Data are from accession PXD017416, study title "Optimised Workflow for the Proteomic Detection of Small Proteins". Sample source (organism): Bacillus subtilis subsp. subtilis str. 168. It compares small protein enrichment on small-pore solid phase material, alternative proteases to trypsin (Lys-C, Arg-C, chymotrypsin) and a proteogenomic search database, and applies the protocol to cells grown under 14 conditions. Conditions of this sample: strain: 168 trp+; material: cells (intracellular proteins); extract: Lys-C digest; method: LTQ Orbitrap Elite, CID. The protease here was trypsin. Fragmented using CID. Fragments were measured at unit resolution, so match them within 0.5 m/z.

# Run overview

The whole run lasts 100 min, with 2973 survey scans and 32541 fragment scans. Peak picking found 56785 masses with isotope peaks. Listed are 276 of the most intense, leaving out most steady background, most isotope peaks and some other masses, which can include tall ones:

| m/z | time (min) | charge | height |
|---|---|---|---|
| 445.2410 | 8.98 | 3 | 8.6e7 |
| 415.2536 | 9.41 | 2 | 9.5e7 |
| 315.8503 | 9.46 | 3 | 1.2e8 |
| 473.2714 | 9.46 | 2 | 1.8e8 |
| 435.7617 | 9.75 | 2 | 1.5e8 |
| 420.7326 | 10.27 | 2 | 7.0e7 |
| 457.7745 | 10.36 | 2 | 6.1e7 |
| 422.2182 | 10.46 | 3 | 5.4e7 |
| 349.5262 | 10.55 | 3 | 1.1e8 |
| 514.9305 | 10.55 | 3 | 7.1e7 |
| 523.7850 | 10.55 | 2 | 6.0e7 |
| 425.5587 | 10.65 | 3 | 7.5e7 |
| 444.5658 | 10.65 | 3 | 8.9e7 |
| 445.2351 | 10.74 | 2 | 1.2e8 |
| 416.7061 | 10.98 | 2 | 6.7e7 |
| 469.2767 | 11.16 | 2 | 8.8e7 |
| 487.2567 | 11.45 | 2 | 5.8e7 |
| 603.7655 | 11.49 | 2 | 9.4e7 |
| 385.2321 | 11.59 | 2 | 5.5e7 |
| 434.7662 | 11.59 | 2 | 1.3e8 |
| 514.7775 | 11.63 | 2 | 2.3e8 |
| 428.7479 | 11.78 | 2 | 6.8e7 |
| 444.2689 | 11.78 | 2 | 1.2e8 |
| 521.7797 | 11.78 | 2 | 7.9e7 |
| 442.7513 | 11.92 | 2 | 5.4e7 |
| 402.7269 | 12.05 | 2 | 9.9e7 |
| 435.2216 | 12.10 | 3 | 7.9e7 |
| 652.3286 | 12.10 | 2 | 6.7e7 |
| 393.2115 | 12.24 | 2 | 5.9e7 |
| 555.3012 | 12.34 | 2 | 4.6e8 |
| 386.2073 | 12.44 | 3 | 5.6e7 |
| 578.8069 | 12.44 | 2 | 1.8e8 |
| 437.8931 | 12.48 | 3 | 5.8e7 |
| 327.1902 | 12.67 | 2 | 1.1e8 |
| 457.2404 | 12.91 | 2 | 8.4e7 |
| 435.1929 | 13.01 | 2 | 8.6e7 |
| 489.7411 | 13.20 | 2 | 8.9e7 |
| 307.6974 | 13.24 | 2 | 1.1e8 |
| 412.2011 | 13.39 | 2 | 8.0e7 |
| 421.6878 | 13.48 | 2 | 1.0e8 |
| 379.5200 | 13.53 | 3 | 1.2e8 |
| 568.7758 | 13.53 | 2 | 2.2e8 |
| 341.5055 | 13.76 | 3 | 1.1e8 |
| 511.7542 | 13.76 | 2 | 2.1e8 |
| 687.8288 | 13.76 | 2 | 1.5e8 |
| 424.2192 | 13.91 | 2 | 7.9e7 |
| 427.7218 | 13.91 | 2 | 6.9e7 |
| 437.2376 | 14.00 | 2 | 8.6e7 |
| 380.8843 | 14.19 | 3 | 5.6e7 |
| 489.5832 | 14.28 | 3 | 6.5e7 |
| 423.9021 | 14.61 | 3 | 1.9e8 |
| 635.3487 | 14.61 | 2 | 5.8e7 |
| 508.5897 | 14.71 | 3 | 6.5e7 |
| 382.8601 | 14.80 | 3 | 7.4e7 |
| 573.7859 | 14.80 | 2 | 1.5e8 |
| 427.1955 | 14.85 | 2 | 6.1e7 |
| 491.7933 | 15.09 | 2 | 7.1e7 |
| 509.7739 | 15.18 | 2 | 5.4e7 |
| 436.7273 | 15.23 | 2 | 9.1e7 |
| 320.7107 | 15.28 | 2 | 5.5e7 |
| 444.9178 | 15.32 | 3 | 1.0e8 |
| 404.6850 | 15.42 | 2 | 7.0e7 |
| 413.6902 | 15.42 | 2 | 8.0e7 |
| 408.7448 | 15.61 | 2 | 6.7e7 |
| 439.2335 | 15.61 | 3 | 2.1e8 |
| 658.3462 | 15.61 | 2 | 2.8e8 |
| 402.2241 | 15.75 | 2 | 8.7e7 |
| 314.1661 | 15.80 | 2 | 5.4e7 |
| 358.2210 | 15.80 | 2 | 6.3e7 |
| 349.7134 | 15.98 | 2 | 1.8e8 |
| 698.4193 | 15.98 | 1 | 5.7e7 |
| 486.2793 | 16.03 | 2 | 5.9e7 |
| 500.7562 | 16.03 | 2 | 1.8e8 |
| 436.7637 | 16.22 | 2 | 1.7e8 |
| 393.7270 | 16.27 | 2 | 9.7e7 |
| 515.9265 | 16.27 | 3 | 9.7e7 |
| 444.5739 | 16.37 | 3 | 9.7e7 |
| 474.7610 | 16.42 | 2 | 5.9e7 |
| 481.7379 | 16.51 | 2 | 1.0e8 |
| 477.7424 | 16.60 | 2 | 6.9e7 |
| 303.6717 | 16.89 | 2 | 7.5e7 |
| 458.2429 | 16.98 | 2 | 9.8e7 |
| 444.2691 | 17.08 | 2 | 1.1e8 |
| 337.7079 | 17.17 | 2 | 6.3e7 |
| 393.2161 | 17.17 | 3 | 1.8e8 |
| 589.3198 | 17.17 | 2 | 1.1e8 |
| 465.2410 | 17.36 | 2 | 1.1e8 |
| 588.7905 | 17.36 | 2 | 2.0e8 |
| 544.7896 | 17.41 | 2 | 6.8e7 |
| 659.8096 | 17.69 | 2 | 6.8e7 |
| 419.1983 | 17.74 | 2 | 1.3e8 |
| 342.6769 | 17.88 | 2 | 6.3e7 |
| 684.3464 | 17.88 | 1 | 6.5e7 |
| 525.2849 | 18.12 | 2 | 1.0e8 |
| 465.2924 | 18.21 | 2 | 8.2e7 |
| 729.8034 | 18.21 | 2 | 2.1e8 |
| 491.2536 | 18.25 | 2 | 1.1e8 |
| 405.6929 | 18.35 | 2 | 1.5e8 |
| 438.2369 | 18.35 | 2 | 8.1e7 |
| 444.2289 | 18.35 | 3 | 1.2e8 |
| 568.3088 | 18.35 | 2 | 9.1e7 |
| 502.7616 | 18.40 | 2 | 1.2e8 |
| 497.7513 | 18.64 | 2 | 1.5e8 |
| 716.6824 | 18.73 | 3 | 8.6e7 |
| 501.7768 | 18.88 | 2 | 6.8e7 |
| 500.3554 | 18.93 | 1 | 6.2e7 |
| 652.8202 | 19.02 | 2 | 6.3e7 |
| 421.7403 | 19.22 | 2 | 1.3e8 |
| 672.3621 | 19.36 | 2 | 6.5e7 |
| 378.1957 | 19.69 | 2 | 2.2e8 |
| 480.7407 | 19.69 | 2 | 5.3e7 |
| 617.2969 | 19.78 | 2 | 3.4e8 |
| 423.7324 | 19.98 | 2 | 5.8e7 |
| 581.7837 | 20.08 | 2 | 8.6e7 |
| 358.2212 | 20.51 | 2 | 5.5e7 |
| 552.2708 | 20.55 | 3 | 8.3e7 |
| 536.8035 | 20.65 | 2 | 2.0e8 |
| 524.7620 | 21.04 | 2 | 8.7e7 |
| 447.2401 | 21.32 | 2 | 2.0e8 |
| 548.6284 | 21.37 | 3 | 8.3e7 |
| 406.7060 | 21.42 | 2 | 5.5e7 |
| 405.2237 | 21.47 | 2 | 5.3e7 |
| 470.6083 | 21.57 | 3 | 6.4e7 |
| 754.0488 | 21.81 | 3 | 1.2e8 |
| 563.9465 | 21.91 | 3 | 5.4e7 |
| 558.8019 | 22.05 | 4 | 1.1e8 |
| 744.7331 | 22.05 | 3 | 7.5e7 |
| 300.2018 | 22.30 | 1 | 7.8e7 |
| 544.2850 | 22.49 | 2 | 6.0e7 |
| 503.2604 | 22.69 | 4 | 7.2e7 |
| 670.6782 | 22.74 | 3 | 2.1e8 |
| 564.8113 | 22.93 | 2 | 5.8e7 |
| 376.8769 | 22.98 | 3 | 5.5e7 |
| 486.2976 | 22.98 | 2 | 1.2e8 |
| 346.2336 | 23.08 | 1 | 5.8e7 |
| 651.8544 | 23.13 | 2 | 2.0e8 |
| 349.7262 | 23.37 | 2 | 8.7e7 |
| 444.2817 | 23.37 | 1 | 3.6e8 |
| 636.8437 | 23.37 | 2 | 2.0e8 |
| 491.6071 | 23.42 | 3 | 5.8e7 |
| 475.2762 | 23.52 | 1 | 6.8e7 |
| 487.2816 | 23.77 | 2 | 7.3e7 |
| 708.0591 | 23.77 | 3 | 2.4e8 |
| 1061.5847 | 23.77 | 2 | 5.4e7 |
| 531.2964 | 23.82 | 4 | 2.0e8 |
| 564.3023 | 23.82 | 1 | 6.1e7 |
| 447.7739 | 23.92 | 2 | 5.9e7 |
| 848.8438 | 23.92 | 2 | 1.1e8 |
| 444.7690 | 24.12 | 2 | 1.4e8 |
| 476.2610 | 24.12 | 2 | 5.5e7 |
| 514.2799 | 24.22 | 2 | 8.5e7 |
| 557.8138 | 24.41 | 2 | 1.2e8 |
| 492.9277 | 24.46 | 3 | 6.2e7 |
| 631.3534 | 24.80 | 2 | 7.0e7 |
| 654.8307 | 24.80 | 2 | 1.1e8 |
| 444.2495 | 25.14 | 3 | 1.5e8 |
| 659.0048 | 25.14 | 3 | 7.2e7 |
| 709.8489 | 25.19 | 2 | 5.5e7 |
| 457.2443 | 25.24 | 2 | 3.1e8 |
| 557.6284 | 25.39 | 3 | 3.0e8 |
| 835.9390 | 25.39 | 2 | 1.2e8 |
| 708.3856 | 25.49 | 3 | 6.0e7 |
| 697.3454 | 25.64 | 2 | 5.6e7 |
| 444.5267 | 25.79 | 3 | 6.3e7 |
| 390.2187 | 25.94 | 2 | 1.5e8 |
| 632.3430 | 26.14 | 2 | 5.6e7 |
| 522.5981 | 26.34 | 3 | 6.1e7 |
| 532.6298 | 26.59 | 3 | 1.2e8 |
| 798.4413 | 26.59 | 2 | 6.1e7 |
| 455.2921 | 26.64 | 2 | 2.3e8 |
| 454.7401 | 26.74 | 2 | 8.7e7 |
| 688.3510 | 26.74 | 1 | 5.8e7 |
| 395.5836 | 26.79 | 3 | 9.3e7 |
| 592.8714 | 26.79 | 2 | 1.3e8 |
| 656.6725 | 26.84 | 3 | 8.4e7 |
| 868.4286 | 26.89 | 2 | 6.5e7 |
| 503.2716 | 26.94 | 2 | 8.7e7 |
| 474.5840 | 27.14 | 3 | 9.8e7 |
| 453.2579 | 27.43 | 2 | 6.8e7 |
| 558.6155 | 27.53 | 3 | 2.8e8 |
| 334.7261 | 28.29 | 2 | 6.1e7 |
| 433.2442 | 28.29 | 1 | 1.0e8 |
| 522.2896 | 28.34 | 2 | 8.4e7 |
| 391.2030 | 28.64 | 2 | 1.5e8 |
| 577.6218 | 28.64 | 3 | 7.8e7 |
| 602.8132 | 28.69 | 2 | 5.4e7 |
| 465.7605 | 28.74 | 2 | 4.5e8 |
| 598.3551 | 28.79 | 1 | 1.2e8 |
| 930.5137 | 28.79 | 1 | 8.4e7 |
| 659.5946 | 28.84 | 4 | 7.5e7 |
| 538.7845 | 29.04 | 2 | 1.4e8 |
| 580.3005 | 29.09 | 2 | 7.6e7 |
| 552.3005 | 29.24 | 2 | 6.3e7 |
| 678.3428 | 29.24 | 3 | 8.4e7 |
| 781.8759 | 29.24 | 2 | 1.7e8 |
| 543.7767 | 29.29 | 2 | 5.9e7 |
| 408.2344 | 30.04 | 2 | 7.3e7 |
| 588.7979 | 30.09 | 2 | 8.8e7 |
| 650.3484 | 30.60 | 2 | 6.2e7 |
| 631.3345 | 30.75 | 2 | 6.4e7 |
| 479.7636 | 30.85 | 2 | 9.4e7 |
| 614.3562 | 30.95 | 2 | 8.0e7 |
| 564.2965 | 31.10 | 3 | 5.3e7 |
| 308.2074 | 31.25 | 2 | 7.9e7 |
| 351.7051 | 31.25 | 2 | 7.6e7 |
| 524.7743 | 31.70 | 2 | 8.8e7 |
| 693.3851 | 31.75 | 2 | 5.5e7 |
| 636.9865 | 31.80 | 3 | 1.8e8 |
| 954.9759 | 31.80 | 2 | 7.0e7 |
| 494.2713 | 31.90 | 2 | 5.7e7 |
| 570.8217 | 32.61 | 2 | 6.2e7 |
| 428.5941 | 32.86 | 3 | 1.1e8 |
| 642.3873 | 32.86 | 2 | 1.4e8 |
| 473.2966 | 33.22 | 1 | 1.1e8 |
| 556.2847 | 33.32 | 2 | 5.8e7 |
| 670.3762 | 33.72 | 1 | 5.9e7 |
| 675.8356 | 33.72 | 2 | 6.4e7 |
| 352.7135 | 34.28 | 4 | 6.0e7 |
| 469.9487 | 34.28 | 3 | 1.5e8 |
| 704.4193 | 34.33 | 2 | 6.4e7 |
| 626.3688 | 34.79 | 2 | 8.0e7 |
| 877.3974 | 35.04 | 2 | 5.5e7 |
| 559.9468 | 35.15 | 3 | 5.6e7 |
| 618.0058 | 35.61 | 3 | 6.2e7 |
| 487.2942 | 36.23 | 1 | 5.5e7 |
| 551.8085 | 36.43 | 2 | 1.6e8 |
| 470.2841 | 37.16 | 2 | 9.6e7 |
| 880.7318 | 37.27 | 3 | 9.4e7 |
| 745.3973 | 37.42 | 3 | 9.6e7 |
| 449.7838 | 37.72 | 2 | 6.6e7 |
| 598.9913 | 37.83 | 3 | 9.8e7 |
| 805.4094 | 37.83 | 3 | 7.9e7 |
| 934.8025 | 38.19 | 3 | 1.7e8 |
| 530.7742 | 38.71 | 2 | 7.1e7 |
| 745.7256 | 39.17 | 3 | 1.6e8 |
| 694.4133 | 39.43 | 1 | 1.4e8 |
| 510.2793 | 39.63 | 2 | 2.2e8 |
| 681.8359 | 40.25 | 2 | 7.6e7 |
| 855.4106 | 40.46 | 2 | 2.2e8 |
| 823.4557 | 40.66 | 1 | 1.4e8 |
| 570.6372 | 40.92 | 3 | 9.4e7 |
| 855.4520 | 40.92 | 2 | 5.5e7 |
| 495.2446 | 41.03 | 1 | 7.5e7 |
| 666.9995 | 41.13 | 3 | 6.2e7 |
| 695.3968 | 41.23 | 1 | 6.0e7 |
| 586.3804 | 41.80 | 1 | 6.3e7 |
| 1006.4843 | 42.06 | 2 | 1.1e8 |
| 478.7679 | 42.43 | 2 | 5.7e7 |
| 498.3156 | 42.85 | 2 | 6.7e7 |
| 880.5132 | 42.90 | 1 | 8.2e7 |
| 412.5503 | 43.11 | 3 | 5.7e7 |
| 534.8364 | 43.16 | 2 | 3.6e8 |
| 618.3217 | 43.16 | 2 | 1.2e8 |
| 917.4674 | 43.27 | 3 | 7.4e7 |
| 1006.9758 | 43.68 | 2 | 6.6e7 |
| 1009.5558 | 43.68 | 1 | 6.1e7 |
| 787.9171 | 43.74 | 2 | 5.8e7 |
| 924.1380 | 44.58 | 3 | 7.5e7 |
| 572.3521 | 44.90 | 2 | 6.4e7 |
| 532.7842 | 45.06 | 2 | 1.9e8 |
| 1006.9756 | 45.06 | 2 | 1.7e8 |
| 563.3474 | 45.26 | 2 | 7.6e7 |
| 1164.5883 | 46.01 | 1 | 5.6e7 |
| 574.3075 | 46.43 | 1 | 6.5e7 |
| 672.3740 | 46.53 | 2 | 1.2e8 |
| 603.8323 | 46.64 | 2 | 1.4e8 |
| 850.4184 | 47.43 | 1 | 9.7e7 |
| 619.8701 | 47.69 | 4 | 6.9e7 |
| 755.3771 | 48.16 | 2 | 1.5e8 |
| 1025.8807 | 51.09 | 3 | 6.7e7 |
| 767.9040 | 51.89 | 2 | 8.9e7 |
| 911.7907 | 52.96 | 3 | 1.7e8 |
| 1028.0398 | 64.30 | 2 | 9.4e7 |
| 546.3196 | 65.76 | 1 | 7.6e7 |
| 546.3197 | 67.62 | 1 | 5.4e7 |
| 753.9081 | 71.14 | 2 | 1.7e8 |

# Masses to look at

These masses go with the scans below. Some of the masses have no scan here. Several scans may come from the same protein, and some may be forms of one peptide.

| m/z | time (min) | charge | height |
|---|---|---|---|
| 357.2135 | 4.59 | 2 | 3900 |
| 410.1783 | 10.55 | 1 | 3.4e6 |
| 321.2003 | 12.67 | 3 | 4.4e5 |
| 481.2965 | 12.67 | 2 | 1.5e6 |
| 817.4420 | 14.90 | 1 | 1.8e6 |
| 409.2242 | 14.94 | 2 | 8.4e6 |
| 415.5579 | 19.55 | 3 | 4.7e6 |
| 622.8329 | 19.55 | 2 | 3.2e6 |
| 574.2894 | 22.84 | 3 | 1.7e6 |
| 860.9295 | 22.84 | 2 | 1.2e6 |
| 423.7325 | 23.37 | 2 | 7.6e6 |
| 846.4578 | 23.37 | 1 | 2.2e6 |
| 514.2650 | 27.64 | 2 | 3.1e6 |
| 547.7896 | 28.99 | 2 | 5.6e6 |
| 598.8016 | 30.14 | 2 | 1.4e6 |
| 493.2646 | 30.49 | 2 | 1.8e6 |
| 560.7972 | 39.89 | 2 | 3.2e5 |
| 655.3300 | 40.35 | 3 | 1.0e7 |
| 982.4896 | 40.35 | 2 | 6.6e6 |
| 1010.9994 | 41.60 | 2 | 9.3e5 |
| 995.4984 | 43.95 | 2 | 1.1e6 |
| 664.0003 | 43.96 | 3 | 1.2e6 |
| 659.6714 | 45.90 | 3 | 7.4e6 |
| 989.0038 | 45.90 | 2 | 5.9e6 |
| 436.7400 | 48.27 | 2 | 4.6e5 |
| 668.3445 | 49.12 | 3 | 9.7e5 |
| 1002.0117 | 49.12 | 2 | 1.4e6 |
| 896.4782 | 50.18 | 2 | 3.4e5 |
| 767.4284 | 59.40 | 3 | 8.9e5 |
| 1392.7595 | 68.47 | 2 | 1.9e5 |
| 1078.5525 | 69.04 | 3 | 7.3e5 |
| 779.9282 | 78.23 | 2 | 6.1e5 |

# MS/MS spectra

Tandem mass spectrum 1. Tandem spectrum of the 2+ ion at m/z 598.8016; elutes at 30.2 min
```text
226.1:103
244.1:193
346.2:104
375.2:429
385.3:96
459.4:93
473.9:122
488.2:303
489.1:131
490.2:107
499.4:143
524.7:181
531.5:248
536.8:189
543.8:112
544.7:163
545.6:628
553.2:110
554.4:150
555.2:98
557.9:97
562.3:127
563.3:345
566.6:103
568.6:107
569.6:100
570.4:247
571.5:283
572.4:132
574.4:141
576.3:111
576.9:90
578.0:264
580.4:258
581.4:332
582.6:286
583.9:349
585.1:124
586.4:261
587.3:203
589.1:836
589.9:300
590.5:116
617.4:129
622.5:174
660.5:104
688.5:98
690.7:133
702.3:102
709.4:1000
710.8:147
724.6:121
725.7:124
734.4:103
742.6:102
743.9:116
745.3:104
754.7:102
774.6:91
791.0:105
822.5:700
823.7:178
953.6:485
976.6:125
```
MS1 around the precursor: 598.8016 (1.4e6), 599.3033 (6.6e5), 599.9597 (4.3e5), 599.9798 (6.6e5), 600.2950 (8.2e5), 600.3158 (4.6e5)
Proposed peptide: NEMISYIQAK
Posterior probability: 0.99
Protein: Uncharacterized protein YfhJ (yfhJ, O31578)
Fragment ions: 346.2 -> y3, 459.4 -> y4, 622.5 -> y5, 709.4 -> y6, 822.5 -> y7, 953.6 -> y8, 244.1 -> b2, 375.2 -> b3, 488.2 -> b4, 226.1 -> b2-H2O, 489.1 -> b4 13C

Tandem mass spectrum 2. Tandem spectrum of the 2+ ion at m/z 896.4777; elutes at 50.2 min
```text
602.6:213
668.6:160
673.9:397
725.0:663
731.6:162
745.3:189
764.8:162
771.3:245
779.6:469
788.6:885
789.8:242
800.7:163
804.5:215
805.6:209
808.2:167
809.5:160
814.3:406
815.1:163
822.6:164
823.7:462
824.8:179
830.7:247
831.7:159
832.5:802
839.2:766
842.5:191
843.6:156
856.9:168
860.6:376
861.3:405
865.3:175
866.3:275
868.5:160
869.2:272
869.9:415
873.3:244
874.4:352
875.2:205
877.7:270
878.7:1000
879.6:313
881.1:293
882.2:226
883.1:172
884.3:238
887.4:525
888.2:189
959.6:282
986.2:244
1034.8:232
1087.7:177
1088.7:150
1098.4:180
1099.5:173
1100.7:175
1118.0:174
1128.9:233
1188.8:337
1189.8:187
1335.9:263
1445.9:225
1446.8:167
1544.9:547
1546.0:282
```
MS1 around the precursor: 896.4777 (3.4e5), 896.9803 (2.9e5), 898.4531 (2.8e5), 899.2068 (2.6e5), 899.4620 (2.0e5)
Proposed peptide: DVELFTQEVERVVTK
Posterior probability: 0.99
Protein: Protein NrdI (nrdI, P50618)
Fragment ions: 602.6 -> y5, 731.6 -> y6, 830.7 -> y7, 959.6 -> y8, 1087.7 -> y9, 1188.8 -> y10, 1335.9 -> y11, 668.6 -> y11++, 725.0 -> y12++, 839.2 -> y14++, 1445.9 -> b12, 1544.9 -> b13, 823.7 -> b14++, 887.4 -> parent-H2O++, 831.7 -> y7 13C, 1088.7 -> y9 13C, 1189.8 -> y10 13C, 1446.8 -> b12 13C, 1546.0 -> b13 13C

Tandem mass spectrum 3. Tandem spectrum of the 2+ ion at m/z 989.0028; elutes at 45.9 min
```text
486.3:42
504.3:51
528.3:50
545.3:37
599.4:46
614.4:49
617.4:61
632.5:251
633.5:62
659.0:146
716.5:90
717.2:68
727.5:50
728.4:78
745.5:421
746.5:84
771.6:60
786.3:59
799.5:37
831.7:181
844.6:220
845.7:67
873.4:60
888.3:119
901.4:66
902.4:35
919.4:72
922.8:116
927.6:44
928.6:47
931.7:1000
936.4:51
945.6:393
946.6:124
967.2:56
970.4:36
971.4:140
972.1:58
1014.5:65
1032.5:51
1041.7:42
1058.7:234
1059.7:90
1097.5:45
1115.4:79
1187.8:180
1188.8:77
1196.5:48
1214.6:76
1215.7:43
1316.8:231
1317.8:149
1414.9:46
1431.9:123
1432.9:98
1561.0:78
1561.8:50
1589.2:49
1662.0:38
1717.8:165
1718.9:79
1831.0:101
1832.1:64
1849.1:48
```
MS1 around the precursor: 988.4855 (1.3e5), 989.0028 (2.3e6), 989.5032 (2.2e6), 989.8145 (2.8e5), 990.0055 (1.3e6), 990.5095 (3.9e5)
Proposed peptide: DSLTEDEELTVLSRELK
Posterior probability: 0.99
Protein: Uncharacterized protein YqeY (yqeY, P54464)
Fragment ions: 545.3 -> y4, 632.5 -> y5, 745.5 -> y6, 844.6 -> y7, 945.6 -> y8, 1058.7 -> y9, 1187.8 -> y10, 1316.8 -> y11, 659.0 -> y11++, 1431.9 -> y12, 716.5 -> y12++, 1561.0 -> y13, 1662.0 -> y14, 831.7 -> y14++, 888.3 -> y15++, 931.7 -> y16++, 919.4 -> b8, 1032.5 -> b9, 1717.8 -> b15, 1831.0 -> b16, 614.4 -> y5-H2O, 727.5 -> y6-H2O, 728.4 -> y6-NH3, 927.6 -> y8-H2O, 928.6 -> y8-NH3, 1041.7 -> y9-NH3, 922.8 -> y16-H2O++, 528.3 -> b5-H2O, 901.4 -> b8-H2O, 1014.5 -> b9-H2O, 1214.6 -> b11-H2O, 746.5 -> y6 13C, 845.7 -> y7 13C, 946.6 -> y8 13C, 1059.7 -> y9 13C, 1188.8 -> y10 13C, 1215.7 -> b11-H2O 13C, 1317.8 -> y11 13C, 1432.9 -> y12 13C, 1561.8 -> y13 13C, 1718.9 -> b15 13C, 1832.1 -> b16 13C

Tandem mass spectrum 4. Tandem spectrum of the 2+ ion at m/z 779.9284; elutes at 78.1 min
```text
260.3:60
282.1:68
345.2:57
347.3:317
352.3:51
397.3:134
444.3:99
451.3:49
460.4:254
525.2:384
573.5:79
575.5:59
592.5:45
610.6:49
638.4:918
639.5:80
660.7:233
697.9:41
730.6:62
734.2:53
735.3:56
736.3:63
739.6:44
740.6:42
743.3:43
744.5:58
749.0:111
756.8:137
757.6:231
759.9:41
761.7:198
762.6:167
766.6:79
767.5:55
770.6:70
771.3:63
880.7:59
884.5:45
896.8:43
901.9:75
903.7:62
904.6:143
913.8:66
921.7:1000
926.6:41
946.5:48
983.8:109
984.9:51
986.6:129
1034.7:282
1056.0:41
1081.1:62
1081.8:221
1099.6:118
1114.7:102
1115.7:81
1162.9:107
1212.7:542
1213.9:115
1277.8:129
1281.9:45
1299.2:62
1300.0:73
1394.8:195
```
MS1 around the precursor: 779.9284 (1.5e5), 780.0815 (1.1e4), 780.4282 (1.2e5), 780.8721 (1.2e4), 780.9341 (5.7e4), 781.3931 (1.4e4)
Proposed peptide: (+26)-EQIKVASGMELSLK
Posterior probability: 0.40
Protein: Biotin carboxylase 1 (accC1, P49787), if the peptide is right
Fragment ions: 260.3 -> y2, 347.3 -> y3, 460.4 -> y4, 1034.7 -> y10, 1162.9 -> y11, 638.4 -> y12++, 397.3 -> b3, 525.2 -> b4, 1099.6 -> b10, 1212.7 -> b11, 1394.8 -> b13-H2O, 1213.9 -> b11 13C

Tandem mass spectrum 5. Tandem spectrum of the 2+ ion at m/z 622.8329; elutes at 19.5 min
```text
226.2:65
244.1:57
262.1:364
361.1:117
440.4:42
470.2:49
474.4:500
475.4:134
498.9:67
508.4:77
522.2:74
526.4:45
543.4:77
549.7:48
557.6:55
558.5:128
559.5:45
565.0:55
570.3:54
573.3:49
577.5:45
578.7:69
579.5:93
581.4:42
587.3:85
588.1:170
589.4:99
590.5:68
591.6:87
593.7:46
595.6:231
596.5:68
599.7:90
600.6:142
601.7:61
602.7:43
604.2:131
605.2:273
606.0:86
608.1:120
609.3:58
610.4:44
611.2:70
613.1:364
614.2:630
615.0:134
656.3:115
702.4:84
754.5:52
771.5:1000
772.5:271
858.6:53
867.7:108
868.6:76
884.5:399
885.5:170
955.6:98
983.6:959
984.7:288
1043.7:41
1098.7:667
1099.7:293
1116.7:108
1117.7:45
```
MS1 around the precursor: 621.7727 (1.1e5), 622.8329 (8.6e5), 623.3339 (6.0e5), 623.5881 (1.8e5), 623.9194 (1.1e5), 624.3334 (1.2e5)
Proposed peptide: SNANRLDLVDK
Posterior probability: 0.99
Protein: Uncharacterized protein YqeY (yqeY, P54464)
Fragment ions: 262.1 -> y2, 361.1 -> y3, 474.4 -> y4, 589.4 -> y5, 702.4 -> y6, 858.6 -> y7, 1043.7 -> y9, 579.5 -> y10++, 543.4 -> b5, 656.3 -> b6, 771.5 -> b7, 884.5 -> b8, 983.6 -> b9, 1098.7 -> b10, 244.1 -> y2-H2O, 526.4 -> b5-NH3, 754.5 -> b7-NH3, 955.6 -> y8-NH3 or a9, 614.2 -> parent-H2O++, 475.4 -> y4 13C, 772.5 -> b7 13C, 885.5 -> b8 13C, 984.7 -> b9 13C, 1099.7 -> b10 13C

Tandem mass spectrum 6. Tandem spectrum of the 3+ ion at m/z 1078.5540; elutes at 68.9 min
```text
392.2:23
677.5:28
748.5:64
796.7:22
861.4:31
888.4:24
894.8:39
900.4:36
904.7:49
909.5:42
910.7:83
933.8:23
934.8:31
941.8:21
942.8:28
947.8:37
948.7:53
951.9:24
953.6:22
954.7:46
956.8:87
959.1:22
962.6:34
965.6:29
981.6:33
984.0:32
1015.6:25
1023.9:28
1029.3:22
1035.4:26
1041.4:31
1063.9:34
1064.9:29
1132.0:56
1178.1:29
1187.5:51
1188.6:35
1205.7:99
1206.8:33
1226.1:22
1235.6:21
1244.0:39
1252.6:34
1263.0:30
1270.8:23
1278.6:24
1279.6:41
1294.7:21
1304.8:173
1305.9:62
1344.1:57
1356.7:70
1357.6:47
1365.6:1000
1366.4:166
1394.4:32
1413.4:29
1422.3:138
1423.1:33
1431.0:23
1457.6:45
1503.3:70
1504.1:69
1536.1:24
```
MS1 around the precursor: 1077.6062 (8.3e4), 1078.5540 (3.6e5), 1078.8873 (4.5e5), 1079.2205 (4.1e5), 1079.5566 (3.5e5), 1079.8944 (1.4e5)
Proposed peptide: EVYLPEQLSEEELRTIVNETIAEVGASSK
Posterior probability: 0.99
Protein: Uncharacterized protein YqeY (yqeY, P54464)
Fragment ions: 677.5 -> y7, 748.5 -> y8, 861.4 -> y9, 962.6 -> y10, 1205.7 -> y12, 1304.8 -> y13, 894.8 -> y17++, 959.1 -> y18++, 1023.9 -> y19++, 1365.6 -> y25++, 910.7 -> y25+++, 1503.3 -> y27++, 965.6 -> b16++, 956.8 -> b16-H2O++, 1206.8 -> y12 13C, 1305.9 -> y13 13C

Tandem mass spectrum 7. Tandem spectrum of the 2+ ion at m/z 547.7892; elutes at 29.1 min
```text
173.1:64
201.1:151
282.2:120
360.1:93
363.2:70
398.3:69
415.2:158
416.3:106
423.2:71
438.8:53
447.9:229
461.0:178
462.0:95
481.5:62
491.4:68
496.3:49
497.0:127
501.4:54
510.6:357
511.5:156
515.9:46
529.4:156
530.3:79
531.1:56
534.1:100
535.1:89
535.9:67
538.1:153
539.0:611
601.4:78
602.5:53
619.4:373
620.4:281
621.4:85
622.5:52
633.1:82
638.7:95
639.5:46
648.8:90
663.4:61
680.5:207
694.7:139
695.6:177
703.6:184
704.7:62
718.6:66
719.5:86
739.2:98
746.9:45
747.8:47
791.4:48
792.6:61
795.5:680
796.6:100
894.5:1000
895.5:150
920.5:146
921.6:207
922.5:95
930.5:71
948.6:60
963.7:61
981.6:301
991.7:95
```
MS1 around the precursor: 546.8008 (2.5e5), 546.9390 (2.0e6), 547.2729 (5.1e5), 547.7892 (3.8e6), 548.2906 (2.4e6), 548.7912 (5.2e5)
Proposed peptide: LSVDQEYLK
Posterior probability: 0.99
Protein: Iron-sulfur cluster assembly protein SufD (sufD, O32165)
Fragment ions: 423.2 -> y3, 680.5 -> y5, 795.5 -> y6, 894.5 -> y7, 447.9 -> y7++, 981.6 -> y8, 491.4 -> y8++, 201.1 -> b2, 415.2 -> b4, 948.6 -> b8, 663.4 -> y5-NH3, 963.7 -> y8-H2O, 282.2 -> b3-H2O, 930.5 -> b8-H2O, 173.1 -> a2, 539.0 -> parent-H2O++, 796.6 -> y6 13C, 895.5 -> y7 13C

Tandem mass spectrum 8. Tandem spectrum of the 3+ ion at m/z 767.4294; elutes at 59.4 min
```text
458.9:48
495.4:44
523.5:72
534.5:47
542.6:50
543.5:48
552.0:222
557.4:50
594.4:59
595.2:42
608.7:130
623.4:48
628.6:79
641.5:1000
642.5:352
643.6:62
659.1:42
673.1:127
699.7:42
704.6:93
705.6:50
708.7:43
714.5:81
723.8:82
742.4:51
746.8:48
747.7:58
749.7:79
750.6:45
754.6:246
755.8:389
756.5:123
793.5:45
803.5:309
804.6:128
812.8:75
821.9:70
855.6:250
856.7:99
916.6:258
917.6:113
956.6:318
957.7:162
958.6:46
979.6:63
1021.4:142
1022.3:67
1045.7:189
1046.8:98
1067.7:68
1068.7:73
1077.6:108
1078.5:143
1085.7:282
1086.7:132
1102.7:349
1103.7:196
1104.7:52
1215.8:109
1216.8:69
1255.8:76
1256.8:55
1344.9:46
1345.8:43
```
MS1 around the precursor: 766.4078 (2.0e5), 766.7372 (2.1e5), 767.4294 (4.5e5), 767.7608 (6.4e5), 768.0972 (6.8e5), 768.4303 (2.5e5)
Proposed peptide: RALSEFVIEGIETTIPFHLK
Posterior probability: 0.99
Protein: Biotin carboxylase 1 (accC1, P49787)
Fragment ions: 641.5 -> y5, 754.6 -> y6, 855.6 -> y7, 956.6 -> y8, 1085.7 -> y9, 1255.8 -> y11, 628.6 -> y11++, 749.7 -> y13++, 557.4 -> b5, 704.6 -> b6, 803.5 -> b7, 916.6 -> b8, 458.9 -> b8++, 1045.7 -> b9, 523.5 -> b9++, 1102.7 -> b10, 552.0 -> b10++, 1215.8 -> b11, 608.7 -> b11++, 1344.9 -> b12, 673.1 -> b12++, 723.8 -> b13++, 1021.4 -> b18++, 1077.6 -> b19++, 623.4 -> y5-H2O, 1067.7 -> y9-H2O, 714.5 -> b13-H2O++, 642.5 -> y5 13C, 705.6 -> b6 13C, 804.6 -> b7 13C, 856.7 -> y7 13C, 917.6 -> b8 13C, 957.7 -> y8 13C, 1046.8 -> b9 13C, 1086.7 -> y9 13C, 1103.7 -> b10 13C, 1216.8 -> b11 13C, 1256.8 -> y11 13C, 1345.8 -> b12 13C

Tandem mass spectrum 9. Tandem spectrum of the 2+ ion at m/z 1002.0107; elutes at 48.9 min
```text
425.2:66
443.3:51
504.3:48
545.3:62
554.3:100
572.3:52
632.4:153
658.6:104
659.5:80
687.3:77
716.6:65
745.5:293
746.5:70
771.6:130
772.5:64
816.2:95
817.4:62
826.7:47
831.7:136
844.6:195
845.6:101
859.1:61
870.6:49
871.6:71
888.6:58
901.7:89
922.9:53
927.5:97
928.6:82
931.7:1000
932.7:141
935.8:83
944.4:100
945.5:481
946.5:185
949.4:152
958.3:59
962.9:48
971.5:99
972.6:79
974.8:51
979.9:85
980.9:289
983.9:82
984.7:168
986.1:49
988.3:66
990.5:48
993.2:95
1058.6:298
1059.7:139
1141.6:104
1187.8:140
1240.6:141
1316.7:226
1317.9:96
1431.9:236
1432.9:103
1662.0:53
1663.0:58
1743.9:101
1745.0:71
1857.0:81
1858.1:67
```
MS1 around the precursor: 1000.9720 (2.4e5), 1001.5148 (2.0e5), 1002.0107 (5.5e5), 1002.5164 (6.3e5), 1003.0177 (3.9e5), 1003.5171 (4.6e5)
Compared with scan 3, the neutral mass is about 26.02 Da heavier. The peaks in common include scan 3's y7, y10, y11, y12, y12++, y14, y14++ and y16++. Shifted by that mass: that scan's b15 to 1743.9, b16 to 1857.0.
Proposed peptide: (+26)-DSLTEDEELTVLSRELK
Posterior probability: 0.85
Protein: Uncharacterized protein YqeY (yqeY, P54464)
Fragment ions: 545.3 -> y4, 632.4 -> y5, 745.5 -> y6, 844.6 -> y7, 1187.8 -> y10, 1316.7 -> y11, 1431.9 -> y12, 716.6 -> y12++, 1662.0 -> y14, 831.7 -> y14++, 931.7 -> y16++, 443.3 -> b4, 572.3 -> b5, 687.3 -> b6, 816.2 -> b7, 1743.9 -> b15, 1857.0 -> b16, 826.7 -> y7-H2O, 425.2 -> b4-H2O, 554.3 -> b5-H2O, 1141.6 -> b10-H2O, 1240.6 -> b11-H2O, 927.5 -> b8-H2O or y8-H2O, 945.5 -> b8 or y8, 1058.6 -> b9 or y9, 993.2 -> parent-H2O++, 746.5 -> y6 13C, 817.4 -> b7 13C, 845.6 -> y7 13C, 1317.9 -> y11 13C, 1432.9 -> y12 13C, 1663.0 -> y14 13C, 1745.0 -> b15 13C, 1858.1 -> b16 13C

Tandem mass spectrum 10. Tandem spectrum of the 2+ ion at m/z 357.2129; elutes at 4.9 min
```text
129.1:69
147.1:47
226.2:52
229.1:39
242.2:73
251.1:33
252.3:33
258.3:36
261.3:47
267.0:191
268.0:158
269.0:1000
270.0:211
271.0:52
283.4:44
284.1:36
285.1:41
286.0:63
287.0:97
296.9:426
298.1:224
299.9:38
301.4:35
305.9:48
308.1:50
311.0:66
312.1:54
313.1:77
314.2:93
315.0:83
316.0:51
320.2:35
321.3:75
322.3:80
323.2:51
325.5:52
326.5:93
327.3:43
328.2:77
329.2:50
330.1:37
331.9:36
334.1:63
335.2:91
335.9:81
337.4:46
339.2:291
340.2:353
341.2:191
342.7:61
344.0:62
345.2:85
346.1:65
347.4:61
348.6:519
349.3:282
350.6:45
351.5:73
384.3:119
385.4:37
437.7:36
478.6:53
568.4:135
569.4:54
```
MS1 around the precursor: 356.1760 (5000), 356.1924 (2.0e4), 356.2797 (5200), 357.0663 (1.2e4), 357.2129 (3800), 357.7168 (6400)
Proposed peptide: not identified

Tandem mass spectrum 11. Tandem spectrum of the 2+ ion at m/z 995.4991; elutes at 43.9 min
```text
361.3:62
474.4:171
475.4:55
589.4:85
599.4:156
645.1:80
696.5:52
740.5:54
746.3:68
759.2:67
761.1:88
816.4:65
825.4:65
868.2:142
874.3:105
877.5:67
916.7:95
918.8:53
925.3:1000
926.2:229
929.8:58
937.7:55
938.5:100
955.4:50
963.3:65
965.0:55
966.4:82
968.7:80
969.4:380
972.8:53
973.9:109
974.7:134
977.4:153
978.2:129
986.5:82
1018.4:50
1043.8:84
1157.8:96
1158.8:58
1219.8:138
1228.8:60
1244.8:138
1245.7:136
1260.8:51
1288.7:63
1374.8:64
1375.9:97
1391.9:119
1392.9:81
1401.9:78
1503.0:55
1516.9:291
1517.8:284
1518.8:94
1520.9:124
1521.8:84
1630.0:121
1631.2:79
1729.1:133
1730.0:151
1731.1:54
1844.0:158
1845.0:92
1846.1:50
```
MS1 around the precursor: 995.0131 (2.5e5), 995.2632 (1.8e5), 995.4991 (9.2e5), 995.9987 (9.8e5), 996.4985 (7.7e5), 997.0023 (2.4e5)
Compared with scan 5, the neutral mass is about 745.33 Da heavier. Recurring here: that scan's y3, y4, y5 and y9. Moved by the same mass: that scan's b5 to 1288.7 (b11 here), b6 to 1401.9 (b12 here), b7 to 1516.9 (b13 here), b8 to 1630.0 (b14 here), b9 to 1729.1 (b15 here).
Proposed peptide: (+26)-DSLQEFSNANRLDLVDK
Posterior probability: 0.85
Protein: Uncharacterized protein YqeY (yqeY, P54464)
Fragment ions: 361.3 -> y3, 474.4 -> y4, 589.4 -> y5, 972.8 -> y8, 1043.8 -> y9, 1157.8 -> y10, 1244.8 -> y11, 1391.9 -> y12, 696.5 -> y12++, 1520.9 -> y13, 761.1 -> y13++, 925.3 -> y16++, 599.4 -> b5, 746.3 -> b6, 1018.4 -> b9, 1288.7 -> b11, 645.1 -> b11++, 1401.9 -> b12, 1516.9 -> b13, 1630.0 -> b14, 1729.1 -> b15, 1844.0 -> b16, 1374.8 -> y12-NH3, 1503.0 -> y13-H2O, 816.4 -> b7-NH3, 1260.8 -> a11, 986.5 -> parent-H2O++, 475.4 -> y4 13C, 1158.8 -> y10 13C, 1245.7 -> y11 13C, 1392.9 -> y12 13C, 1517.8 -> b13 13C, 1521.8 -> y13 13C, 1631.2 -> b14 13C, 1730.0 -> b15 13C, 1845.0 -> b16 13C

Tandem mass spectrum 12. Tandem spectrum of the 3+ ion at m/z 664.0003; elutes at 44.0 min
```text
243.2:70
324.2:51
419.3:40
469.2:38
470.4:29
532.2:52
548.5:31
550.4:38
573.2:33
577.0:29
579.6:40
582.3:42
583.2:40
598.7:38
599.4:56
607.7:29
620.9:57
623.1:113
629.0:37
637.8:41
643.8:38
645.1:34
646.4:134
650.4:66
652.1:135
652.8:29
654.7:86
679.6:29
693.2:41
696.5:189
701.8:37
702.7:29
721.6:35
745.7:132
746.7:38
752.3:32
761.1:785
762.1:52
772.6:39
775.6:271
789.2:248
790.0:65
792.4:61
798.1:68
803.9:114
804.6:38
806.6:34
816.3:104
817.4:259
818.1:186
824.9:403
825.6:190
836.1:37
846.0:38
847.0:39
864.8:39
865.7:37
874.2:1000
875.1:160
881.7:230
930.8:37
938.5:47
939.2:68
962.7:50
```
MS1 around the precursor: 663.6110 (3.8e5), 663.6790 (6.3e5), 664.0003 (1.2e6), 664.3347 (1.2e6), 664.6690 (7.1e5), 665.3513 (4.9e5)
Same neutral mass as scan 11, in a different charge state and at about the same time. The peaks in common include scan 11's b5, y12++ and y13++.
Proposed peptide: (+26)-DSLQEFSNANRLDLVDK
Posterior probability: 0.80
Protein: Uncharacterized protein YqeY (yqeY, P54464), if the peptide is right
Fragment ions: 623.1 -> y11++, 696.5 -> y12++, 761.1 -> y13++, 824.9 -> y14++, 881.7 -> y15++, 599.4 -> b5

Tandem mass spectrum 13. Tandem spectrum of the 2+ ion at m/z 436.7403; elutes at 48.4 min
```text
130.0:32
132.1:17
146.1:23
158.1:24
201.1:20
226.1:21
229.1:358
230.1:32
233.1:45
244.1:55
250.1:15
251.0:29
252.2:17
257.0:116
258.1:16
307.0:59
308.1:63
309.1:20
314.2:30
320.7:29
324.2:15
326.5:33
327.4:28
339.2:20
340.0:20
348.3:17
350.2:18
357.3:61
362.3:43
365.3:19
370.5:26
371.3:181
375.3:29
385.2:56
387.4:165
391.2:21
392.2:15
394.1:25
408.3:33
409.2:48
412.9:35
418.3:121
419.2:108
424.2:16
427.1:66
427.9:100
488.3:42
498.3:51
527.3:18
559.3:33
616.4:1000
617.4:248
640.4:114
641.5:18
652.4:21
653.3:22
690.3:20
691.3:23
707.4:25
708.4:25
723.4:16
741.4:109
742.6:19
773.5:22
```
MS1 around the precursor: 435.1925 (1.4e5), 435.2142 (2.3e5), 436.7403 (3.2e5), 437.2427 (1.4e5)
Proposed peptide: no confident match

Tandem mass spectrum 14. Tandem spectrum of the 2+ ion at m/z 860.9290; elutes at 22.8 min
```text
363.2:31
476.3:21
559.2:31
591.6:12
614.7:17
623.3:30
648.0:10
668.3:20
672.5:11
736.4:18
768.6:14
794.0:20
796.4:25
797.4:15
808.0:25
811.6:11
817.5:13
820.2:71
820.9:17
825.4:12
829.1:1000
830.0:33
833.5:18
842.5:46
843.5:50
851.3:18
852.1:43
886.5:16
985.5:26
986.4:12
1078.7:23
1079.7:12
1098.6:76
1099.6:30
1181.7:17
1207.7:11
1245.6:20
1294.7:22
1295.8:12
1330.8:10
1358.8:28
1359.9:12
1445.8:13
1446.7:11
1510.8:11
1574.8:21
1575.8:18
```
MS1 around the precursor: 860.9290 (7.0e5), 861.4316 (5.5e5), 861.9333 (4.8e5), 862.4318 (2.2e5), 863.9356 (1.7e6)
Proposed peptide: ANAEQESRVLM(ox)LSEK
Posterior probability: 0.99
Protein: Iron-sulfur cluster assembly protein SufD (sufD, O32165)
Fragment ions: 363.2 -> y3, 476.3 -> y4, 623.3 -> y5, 736.4 -> y6, 1078.7 -> y9, 886.5 -> b8, 985.5 -> b9, 1098.6 -> b10, 1245.6 -> b11, 1358.8 -> b12, 1574.8 -> b14, 852.1 -> parent-H2O++, 986.4 -> b9 13C, 1079.7 -> y9 13C, 1099.6 -> b10 13C, 1359.9 -> b12 13C, 1575.8 -> b14 13C

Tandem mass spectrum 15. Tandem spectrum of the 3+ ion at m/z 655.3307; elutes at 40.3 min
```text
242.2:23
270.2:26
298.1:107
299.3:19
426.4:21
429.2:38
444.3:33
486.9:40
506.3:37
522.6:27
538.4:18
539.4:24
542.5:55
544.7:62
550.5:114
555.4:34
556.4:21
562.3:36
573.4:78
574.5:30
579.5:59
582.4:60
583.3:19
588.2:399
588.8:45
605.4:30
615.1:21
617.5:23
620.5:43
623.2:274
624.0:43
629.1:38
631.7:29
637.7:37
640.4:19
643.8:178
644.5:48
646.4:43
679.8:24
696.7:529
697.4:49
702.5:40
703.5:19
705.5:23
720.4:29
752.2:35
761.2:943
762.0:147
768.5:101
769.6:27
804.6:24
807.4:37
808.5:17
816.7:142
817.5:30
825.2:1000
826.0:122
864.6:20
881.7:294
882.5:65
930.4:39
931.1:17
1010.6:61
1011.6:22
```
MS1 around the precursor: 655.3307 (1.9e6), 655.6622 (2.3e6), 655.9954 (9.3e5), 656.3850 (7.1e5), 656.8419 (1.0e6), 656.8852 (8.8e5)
Relative to scan 11, this peptide measures about 26.01 Da lighter. The peaks in common include that scan's y12++ and y13++. Shifted by that mass: that scan's b5 to 573.4, b6 to 720.4.
Proposed peptide: DSLQEFSNANRLDLVDK
Posterior probability: 0.99
Protein: Uncharacterized protein YqeY (yqeY, P54464)
Fragment ions: 702.5 -> y6, 486.9 -> y8++, 579.5 -> y10++, 696.7 -> y12++, 761.2 -> y13++, 825.2 -> y14++, 550.5 -> y14+++, 881.7 -> y15++, 588.2 -> y15+++, 444.3 -> b4, 573.4 -> b5, 720.4 -> b6, 807.4 -> b7, 816.7 -> y14-NH3++, 298.1 -> b3-H2O, 623.2 -> y11++ or b11-H2O++, 574.5 -> b5 13C, 703.5 -> y6 13C, 808.5 -> b7 13C

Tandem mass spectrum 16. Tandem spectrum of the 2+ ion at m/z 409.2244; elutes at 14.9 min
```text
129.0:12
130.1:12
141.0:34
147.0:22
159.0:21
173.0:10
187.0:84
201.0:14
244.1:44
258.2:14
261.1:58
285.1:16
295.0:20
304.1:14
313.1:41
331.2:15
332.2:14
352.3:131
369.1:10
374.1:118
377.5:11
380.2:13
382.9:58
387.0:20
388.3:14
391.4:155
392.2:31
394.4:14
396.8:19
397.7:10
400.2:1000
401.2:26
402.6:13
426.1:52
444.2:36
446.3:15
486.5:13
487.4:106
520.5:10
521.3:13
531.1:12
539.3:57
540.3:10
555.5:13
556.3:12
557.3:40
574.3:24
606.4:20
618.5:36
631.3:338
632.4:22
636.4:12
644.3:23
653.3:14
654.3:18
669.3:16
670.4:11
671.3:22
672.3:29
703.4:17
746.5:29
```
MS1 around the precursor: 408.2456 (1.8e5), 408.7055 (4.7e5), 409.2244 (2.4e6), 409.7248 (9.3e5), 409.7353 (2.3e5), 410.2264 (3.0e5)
Proposed peptide: ADGSLINK
Posterior probability: 0.99
Protein: Uncharacterized protein YqeY (yqeY, P54464)
Fragment ions: 147.0 -> y1, 261.1 -> y2, 374.1 -> y3, 487.4 -> y4, 574.3 -> y5, 631.3 -> y6, 746.5 -> y7, 187.0 -> b2, 444.2 -> b5, 671.3 -> b7, 313.1 -> b4-H2O, 426.1 -> b5-H2O, 539.3 -> b6-H2O, 159.0 -> a2, 400.2 -> parent-H2O++, 540.3 -> b6-H2O 13C, 632.4 -> y6 13C

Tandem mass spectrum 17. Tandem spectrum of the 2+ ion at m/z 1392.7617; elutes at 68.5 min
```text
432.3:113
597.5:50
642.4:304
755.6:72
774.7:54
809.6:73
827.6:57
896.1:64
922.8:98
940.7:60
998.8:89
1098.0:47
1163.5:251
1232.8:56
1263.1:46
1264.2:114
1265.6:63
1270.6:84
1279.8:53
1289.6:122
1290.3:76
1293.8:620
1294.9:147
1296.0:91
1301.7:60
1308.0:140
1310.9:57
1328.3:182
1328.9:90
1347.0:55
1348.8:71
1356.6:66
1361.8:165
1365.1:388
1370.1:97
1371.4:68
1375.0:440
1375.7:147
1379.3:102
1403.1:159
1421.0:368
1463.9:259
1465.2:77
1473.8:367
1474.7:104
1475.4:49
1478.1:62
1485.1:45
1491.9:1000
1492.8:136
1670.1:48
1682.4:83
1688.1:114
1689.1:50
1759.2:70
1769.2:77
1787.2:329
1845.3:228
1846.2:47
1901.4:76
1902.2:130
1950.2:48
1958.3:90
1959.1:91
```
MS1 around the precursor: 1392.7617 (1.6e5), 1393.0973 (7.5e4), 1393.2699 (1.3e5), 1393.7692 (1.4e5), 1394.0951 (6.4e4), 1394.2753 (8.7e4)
Proposed peptide: EEAERLVIYGFLAPVVNELPIEGVK
Posterior probability: 0.99
Protein: Iron-sulfur cluster assembly protein SufD (sufD, O32165)
Fragment ions: 432.3 -> y4, 642.4 -> y6, 755.6 -> y7, 998.8 -> y9, 1098.0 -> y10, 1293.8 -> y12, 1365.1 -> y13, 1478.1 -> y14, 1682.4 -> y16, 1845.3 -> y17, 1958.3 -> y18, 1328.3 -> y24++, 827.6 -> b7, 940.7 -> b8, 1308.0 -> b11, 1421.0 -> b12, 1491.9 -> b13, 1688.1 -> b15, 1787.2 -> b16, 1901.4 -> b17, 1270.6 -> b23++, 1347.0 -> y13-H2O, 597.5 -> b5-H2O, 809.6 -> b7-H2O, 922.8 -> b8-H2O, 1289.6 -> b11-H2O, 1403.1 -> b12-H2O, 1670.1 -> b15-H2O, 1769.2 -> b16-H2O, 1279.8 -> a11, 1463.9 -> a13, 1759.2 -> a16, 1294.9 -> y12 13C, 1492.8 -> b13 13C, 1689.1 -> b15 13C, 1846.2 -> y17 13C, 1959.1 -> y18 13C

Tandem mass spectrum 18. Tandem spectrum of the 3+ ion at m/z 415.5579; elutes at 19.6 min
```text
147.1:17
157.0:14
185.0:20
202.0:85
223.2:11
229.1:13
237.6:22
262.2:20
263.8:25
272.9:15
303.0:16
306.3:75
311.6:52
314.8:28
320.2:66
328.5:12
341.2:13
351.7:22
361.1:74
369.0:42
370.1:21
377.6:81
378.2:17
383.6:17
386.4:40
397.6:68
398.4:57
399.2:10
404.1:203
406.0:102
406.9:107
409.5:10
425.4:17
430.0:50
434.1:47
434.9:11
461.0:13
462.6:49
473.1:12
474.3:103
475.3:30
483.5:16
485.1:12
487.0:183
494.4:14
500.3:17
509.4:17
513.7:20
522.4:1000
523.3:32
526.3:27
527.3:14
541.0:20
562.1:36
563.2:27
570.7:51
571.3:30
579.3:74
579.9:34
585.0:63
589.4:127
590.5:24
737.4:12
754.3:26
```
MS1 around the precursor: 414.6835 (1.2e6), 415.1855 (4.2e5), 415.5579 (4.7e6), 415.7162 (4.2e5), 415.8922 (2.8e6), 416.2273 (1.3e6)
The same neutral mass as scan 5, at another charge and at about the same time. Shared peaks include scan 5's y3, y4, y5 and y10++.
Proposed peptide: SNANRLDLVDK
Posterior probability: 0.99
Protein: Uncharacterized protein YqeY (yqeY, P54464)
Fragment ions: 361.1 -> y3, 474.3 -> y4, 589.4 -> y5, 351.7 -> y6++, 487.0 -> y8++, 522.4 -> y9++, 579.3 -> y10++, 202.0 -> b2, 377.6 -> b7-NH3++ or b7-H2O++, 475.3 -> y4 13C, 590.5 -> y5 13C

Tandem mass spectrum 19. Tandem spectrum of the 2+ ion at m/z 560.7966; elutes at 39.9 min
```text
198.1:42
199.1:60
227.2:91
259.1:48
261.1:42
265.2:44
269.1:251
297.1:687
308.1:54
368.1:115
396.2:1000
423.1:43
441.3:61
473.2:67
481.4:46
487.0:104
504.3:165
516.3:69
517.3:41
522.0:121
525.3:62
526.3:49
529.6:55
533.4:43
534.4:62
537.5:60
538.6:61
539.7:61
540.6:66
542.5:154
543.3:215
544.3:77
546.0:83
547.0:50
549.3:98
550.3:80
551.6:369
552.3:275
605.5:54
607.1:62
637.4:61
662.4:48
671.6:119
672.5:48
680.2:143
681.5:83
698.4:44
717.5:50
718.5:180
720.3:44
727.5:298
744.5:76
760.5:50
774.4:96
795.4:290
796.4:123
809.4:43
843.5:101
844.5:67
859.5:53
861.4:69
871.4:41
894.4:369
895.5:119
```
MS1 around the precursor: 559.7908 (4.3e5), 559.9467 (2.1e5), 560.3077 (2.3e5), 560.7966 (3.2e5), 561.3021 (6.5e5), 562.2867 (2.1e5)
Relative to scan 7, the neutral mass is about 26.01 Da heavier. Shared peaks include that scan's y6 and y7. Moved by the same mass: that scan's b2 to 227.2, b4 to 441.3.
Proposed peptide: (+26)-LSVDQEYLK
Posterior probability: 0.55
Protein: Iron-sulfur cluster assembly protein SufD (sufD, O32165), if the peptide is right
Fragment ions: 552.3 -> y4, 795.4 -> y6, 894.4 -> y7, 227.2 -> b2, 441.3 -> b4, 698.4 -> b6, 861.4 -> b7, 662.4 -> y5-H2O, 199.1 -> a2, 551.6 -> parent-H2O++, 796.4 -> y6 13C, 895.5 -> y7 13C

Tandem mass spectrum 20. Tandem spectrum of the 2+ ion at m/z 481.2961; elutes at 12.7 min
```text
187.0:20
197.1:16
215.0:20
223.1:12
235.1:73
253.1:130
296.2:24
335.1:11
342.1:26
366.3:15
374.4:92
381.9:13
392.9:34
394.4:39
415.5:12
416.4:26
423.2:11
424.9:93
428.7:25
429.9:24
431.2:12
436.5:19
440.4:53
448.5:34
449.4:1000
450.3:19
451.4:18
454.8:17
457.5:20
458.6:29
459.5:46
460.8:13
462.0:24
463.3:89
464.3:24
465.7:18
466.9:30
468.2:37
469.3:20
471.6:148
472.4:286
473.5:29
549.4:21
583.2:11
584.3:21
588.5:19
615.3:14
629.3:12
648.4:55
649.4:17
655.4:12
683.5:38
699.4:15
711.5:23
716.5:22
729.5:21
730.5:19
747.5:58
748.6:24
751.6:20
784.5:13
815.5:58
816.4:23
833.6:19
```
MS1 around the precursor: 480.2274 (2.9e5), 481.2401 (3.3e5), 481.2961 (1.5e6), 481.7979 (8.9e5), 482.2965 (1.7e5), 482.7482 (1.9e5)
Proposed peptide: LTVVRM(ox)VK
Posterior probability: 0.99
Protein: Uncharacterized protein YqeY (yqeY, P54464)
Fragment ions: 549.4 -> y4, 648.4 -> y5, 747.5 -> y6, 374.4 -> y6++, 424.9 -> y7++, 215.0 -> b2, 716.5 -> b6, 815.5 -> b7, 729.5 -> y6-H2O, 296.2 -> b3-H2O, 472.4 -> parent-H2O++, 649.4 -> y5 13C, 748.6 -> y6 13C, 816.4 -> b7 13C

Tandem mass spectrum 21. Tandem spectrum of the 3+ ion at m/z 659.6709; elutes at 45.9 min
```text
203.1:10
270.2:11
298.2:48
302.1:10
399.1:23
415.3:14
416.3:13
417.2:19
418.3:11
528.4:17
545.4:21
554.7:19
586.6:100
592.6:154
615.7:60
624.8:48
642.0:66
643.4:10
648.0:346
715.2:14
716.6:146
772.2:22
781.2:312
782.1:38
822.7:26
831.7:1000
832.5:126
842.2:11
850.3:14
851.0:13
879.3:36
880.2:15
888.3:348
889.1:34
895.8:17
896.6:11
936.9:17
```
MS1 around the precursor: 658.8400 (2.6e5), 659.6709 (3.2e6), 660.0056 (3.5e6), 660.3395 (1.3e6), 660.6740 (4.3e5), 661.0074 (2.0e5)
The same neutral mass as scan 3, at another charge and at about the same time. Shared peaks include that scan's y4, y12++, y14++ and y15++.
Proposed peptide: DSLTEDEELTVLSRELK
Posterior probability: 0.90
Protein: Uncharacterized protein YqeY (yqeY, P54464)
Fragment ions: 545.4 -> y4, 716.6 -> y12++, 781.2 -> y13++, 831.7 -> y14++, 888.3 -> y15++, 592.6 -> y15+++, 298.2 -> b3-H2O, 399.1 -> b4-H2O

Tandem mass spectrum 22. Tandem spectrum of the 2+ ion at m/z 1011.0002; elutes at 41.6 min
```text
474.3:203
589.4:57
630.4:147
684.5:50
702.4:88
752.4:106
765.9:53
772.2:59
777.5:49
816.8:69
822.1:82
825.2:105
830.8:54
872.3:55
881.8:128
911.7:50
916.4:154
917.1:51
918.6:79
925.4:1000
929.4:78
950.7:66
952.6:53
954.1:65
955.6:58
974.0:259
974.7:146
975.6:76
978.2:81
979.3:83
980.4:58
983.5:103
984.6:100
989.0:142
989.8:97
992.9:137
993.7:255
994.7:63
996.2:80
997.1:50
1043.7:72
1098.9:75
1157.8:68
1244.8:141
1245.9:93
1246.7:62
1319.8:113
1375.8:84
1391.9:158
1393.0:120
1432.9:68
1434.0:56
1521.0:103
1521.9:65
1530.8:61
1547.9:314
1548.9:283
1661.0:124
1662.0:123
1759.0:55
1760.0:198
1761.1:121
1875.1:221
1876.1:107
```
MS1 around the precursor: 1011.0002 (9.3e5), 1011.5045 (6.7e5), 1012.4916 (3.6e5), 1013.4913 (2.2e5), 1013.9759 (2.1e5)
Compared with scan 15, the neutral mass is about 57.02 Da heavier. The peaks in common include scan 15's y14++ and y15++. Moved by the same mass: that scan's b5 to 630.4, b6 to 777.5.
Proposed peptide: (cam)-DSLQEFSNANRLDLVDK
Posterior probability: 0.80
Competing matches: D(cam)SLQEFSNANRLDLVDK [0.10]
Protein: Uncharacterized protein YqeY (yqeY, P54464)
Fragment ions for the leading candidate: 589.4 -> y5, 1043.7 -> y9, 1157.8 -> y10, 1244.8 -> y11, 1391.9 -> y12, 1521.0 -> y13, 825.2 -> y14++, 881.8 -> y15++, 925.4 -> y16++, 630.4 -> b5, 777.5 -> b6, 1319.8 -> b11, 1432.9 -> b12, 1547.9 -> b13, 1661.0 -> b14, 1760.0 -> b15, 1875.1 -> b16, 684.5 -> y6-H2O, 955.6 -> y8-NH3, 916.4 -> y16-H2O++, 1530.8 -> b13-NH3, 1245.9 -> y11 13C, 1393.0 -> y12 13C, 1434.0 -> b12 13C, 1521.9 -> y13 13C, 1548.9 -> b13 13C, 1662.0 -> b14 13C, 1761.1 -> b15 13C, 1876.1 -> b16 13C

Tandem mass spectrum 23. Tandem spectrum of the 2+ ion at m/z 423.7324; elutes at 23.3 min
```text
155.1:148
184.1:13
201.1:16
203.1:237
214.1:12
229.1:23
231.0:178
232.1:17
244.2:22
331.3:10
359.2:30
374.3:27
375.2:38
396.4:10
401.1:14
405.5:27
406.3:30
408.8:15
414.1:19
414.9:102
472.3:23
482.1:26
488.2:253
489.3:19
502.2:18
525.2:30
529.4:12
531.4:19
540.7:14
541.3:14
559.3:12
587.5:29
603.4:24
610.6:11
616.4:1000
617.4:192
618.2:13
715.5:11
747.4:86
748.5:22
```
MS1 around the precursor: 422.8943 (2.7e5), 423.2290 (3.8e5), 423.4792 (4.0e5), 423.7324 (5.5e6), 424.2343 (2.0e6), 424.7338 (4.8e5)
Proposed peptide: VMGAIMPK
Posterior probability: 0.99
Protein: Uncharacterized protein YqeY (yqeY, P54464)
Fragment ions: 244.2 -> y2, 375.2 -> y3, 488.2 -> y4, 616.4 -> y6, 747.4 -> y7, 374.3 -> y7++, 231.0 -> b2, 359.2 -> b4, 472.3 -> b5, 603.4 -> b6, 203.1 -> a2, 414.9 -> parent-H2O++, 489.3 -> y4 13C, 617.4 -> y6 13C, 748.5 -> y7 13C

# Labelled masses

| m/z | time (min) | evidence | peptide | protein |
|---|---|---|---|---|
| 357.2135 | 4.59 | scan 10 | unlabelled | - |
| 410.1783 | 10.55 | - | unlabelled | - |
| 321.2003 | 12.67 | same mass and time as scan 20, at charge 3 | LTVVRM(ox)VK | yqeY |
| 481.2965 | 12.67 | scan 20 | LTVVRM(ox)VK | yqeY |
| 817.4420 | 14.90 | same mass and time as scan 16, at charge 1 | ADGSLINK | yqeY |
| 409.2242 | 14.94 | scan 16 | ADGSLINK | yqeY |
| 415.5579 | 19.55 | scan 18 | SNANRLDLVDK | yqeY |
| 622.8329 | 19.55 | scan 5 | SNANRLDLVDK | yqeY |
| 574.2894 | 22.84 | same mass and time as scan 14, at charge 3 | ANAEQESRVLM(ox)LSEK | sufD |
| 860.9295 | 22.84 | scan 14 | ANAEQESRVLM(ox)LSEK | sufD |
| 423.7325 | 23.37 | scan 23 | VMGAIMPK | yqeY |
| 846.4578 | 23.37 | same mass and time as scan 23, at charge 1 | VMGAIMPK | yqeY |
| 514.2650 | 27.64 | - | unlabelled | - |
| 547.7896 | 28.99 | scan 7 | LSVDQEYLK | sufD |
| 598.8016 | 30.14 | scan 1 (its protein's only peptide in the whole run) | NEMISYIQAK | yfhJ (rests on one peptide) |
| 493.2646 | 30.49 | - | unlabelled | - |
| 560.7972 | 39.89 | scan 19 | (+26)-LSVDQEYLK (uncertain) | sufD, if the peptide is right |
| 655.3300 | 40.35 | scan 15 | DSLQEFSNANRLDLVDK | yqeY |
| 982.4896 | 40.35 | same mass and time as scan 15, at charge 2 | DSLQEFSNANRLDLVDK | yqeY |
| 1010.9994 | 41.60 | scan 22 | (cam)-DSLQEFSNANRLDLVDK (site uncertain) | yqeY |
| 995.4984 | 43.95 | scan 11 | (+26)-DSLQEFSNANRLDLVDK | yqeY |
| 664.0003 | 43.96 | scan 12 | (+26)-DSLQEFSNANRLDLVDK (uncertain) | yqeY, if the peptide is right |
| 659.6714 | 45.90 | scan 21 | DSLTEDEELTVLSRELK | yqeY |
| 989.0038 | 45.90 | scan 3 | DSLTEDEELTVLSRELK | yqeY |
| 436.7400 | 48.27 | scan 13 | unlabelled | - |
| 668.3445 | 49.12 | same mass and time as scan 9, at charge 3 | (+26)-DSLTEDEELTVLSRELK | yqeY |
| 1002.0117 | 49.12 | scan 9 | (+26)-DSLTEDEELTVLSRELK | yqeY |
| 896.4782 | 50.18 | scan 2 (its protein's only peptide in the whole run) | DVELFTQEVERVVTK | nrdI (rests on one peptide) |
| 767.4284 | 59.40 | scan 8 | RALSEFVIEGIETTIPFHLK | accC1 |
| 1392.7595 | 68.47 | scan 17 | EEAERLVIYGFLAPVVNELPIEGVK | sufD |
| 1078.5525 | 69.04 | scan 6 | EVYLPEQLSEEELRTIVNETIAEVGASSK | yqeY |
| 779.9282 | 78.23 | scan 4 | (+26)-EQIKVASGMELSLK (only a guess) | accC1, if the peptide is right |

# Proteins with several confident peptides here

- Scans 3, 5, 6, 9, 11, 15, 16, 18, 20, 21, 22 and 23: 7 peptides of Uncharacterized protein YqeY (yqeY, P54464). These scans cover residues 23-30, 43-59, 63-79, 88-116, 122-129 and 134-141 of its 148 residues. Scan 12 may belong here too.
- Scans 7, 14 and 17: 3 peptides of Iron-sulfur cluster assembly protein SufD (sufD, O32165). These scans cover residues 7-15, 344-358 and 401-425 of its 437 residues. Scan 19 may belong here too.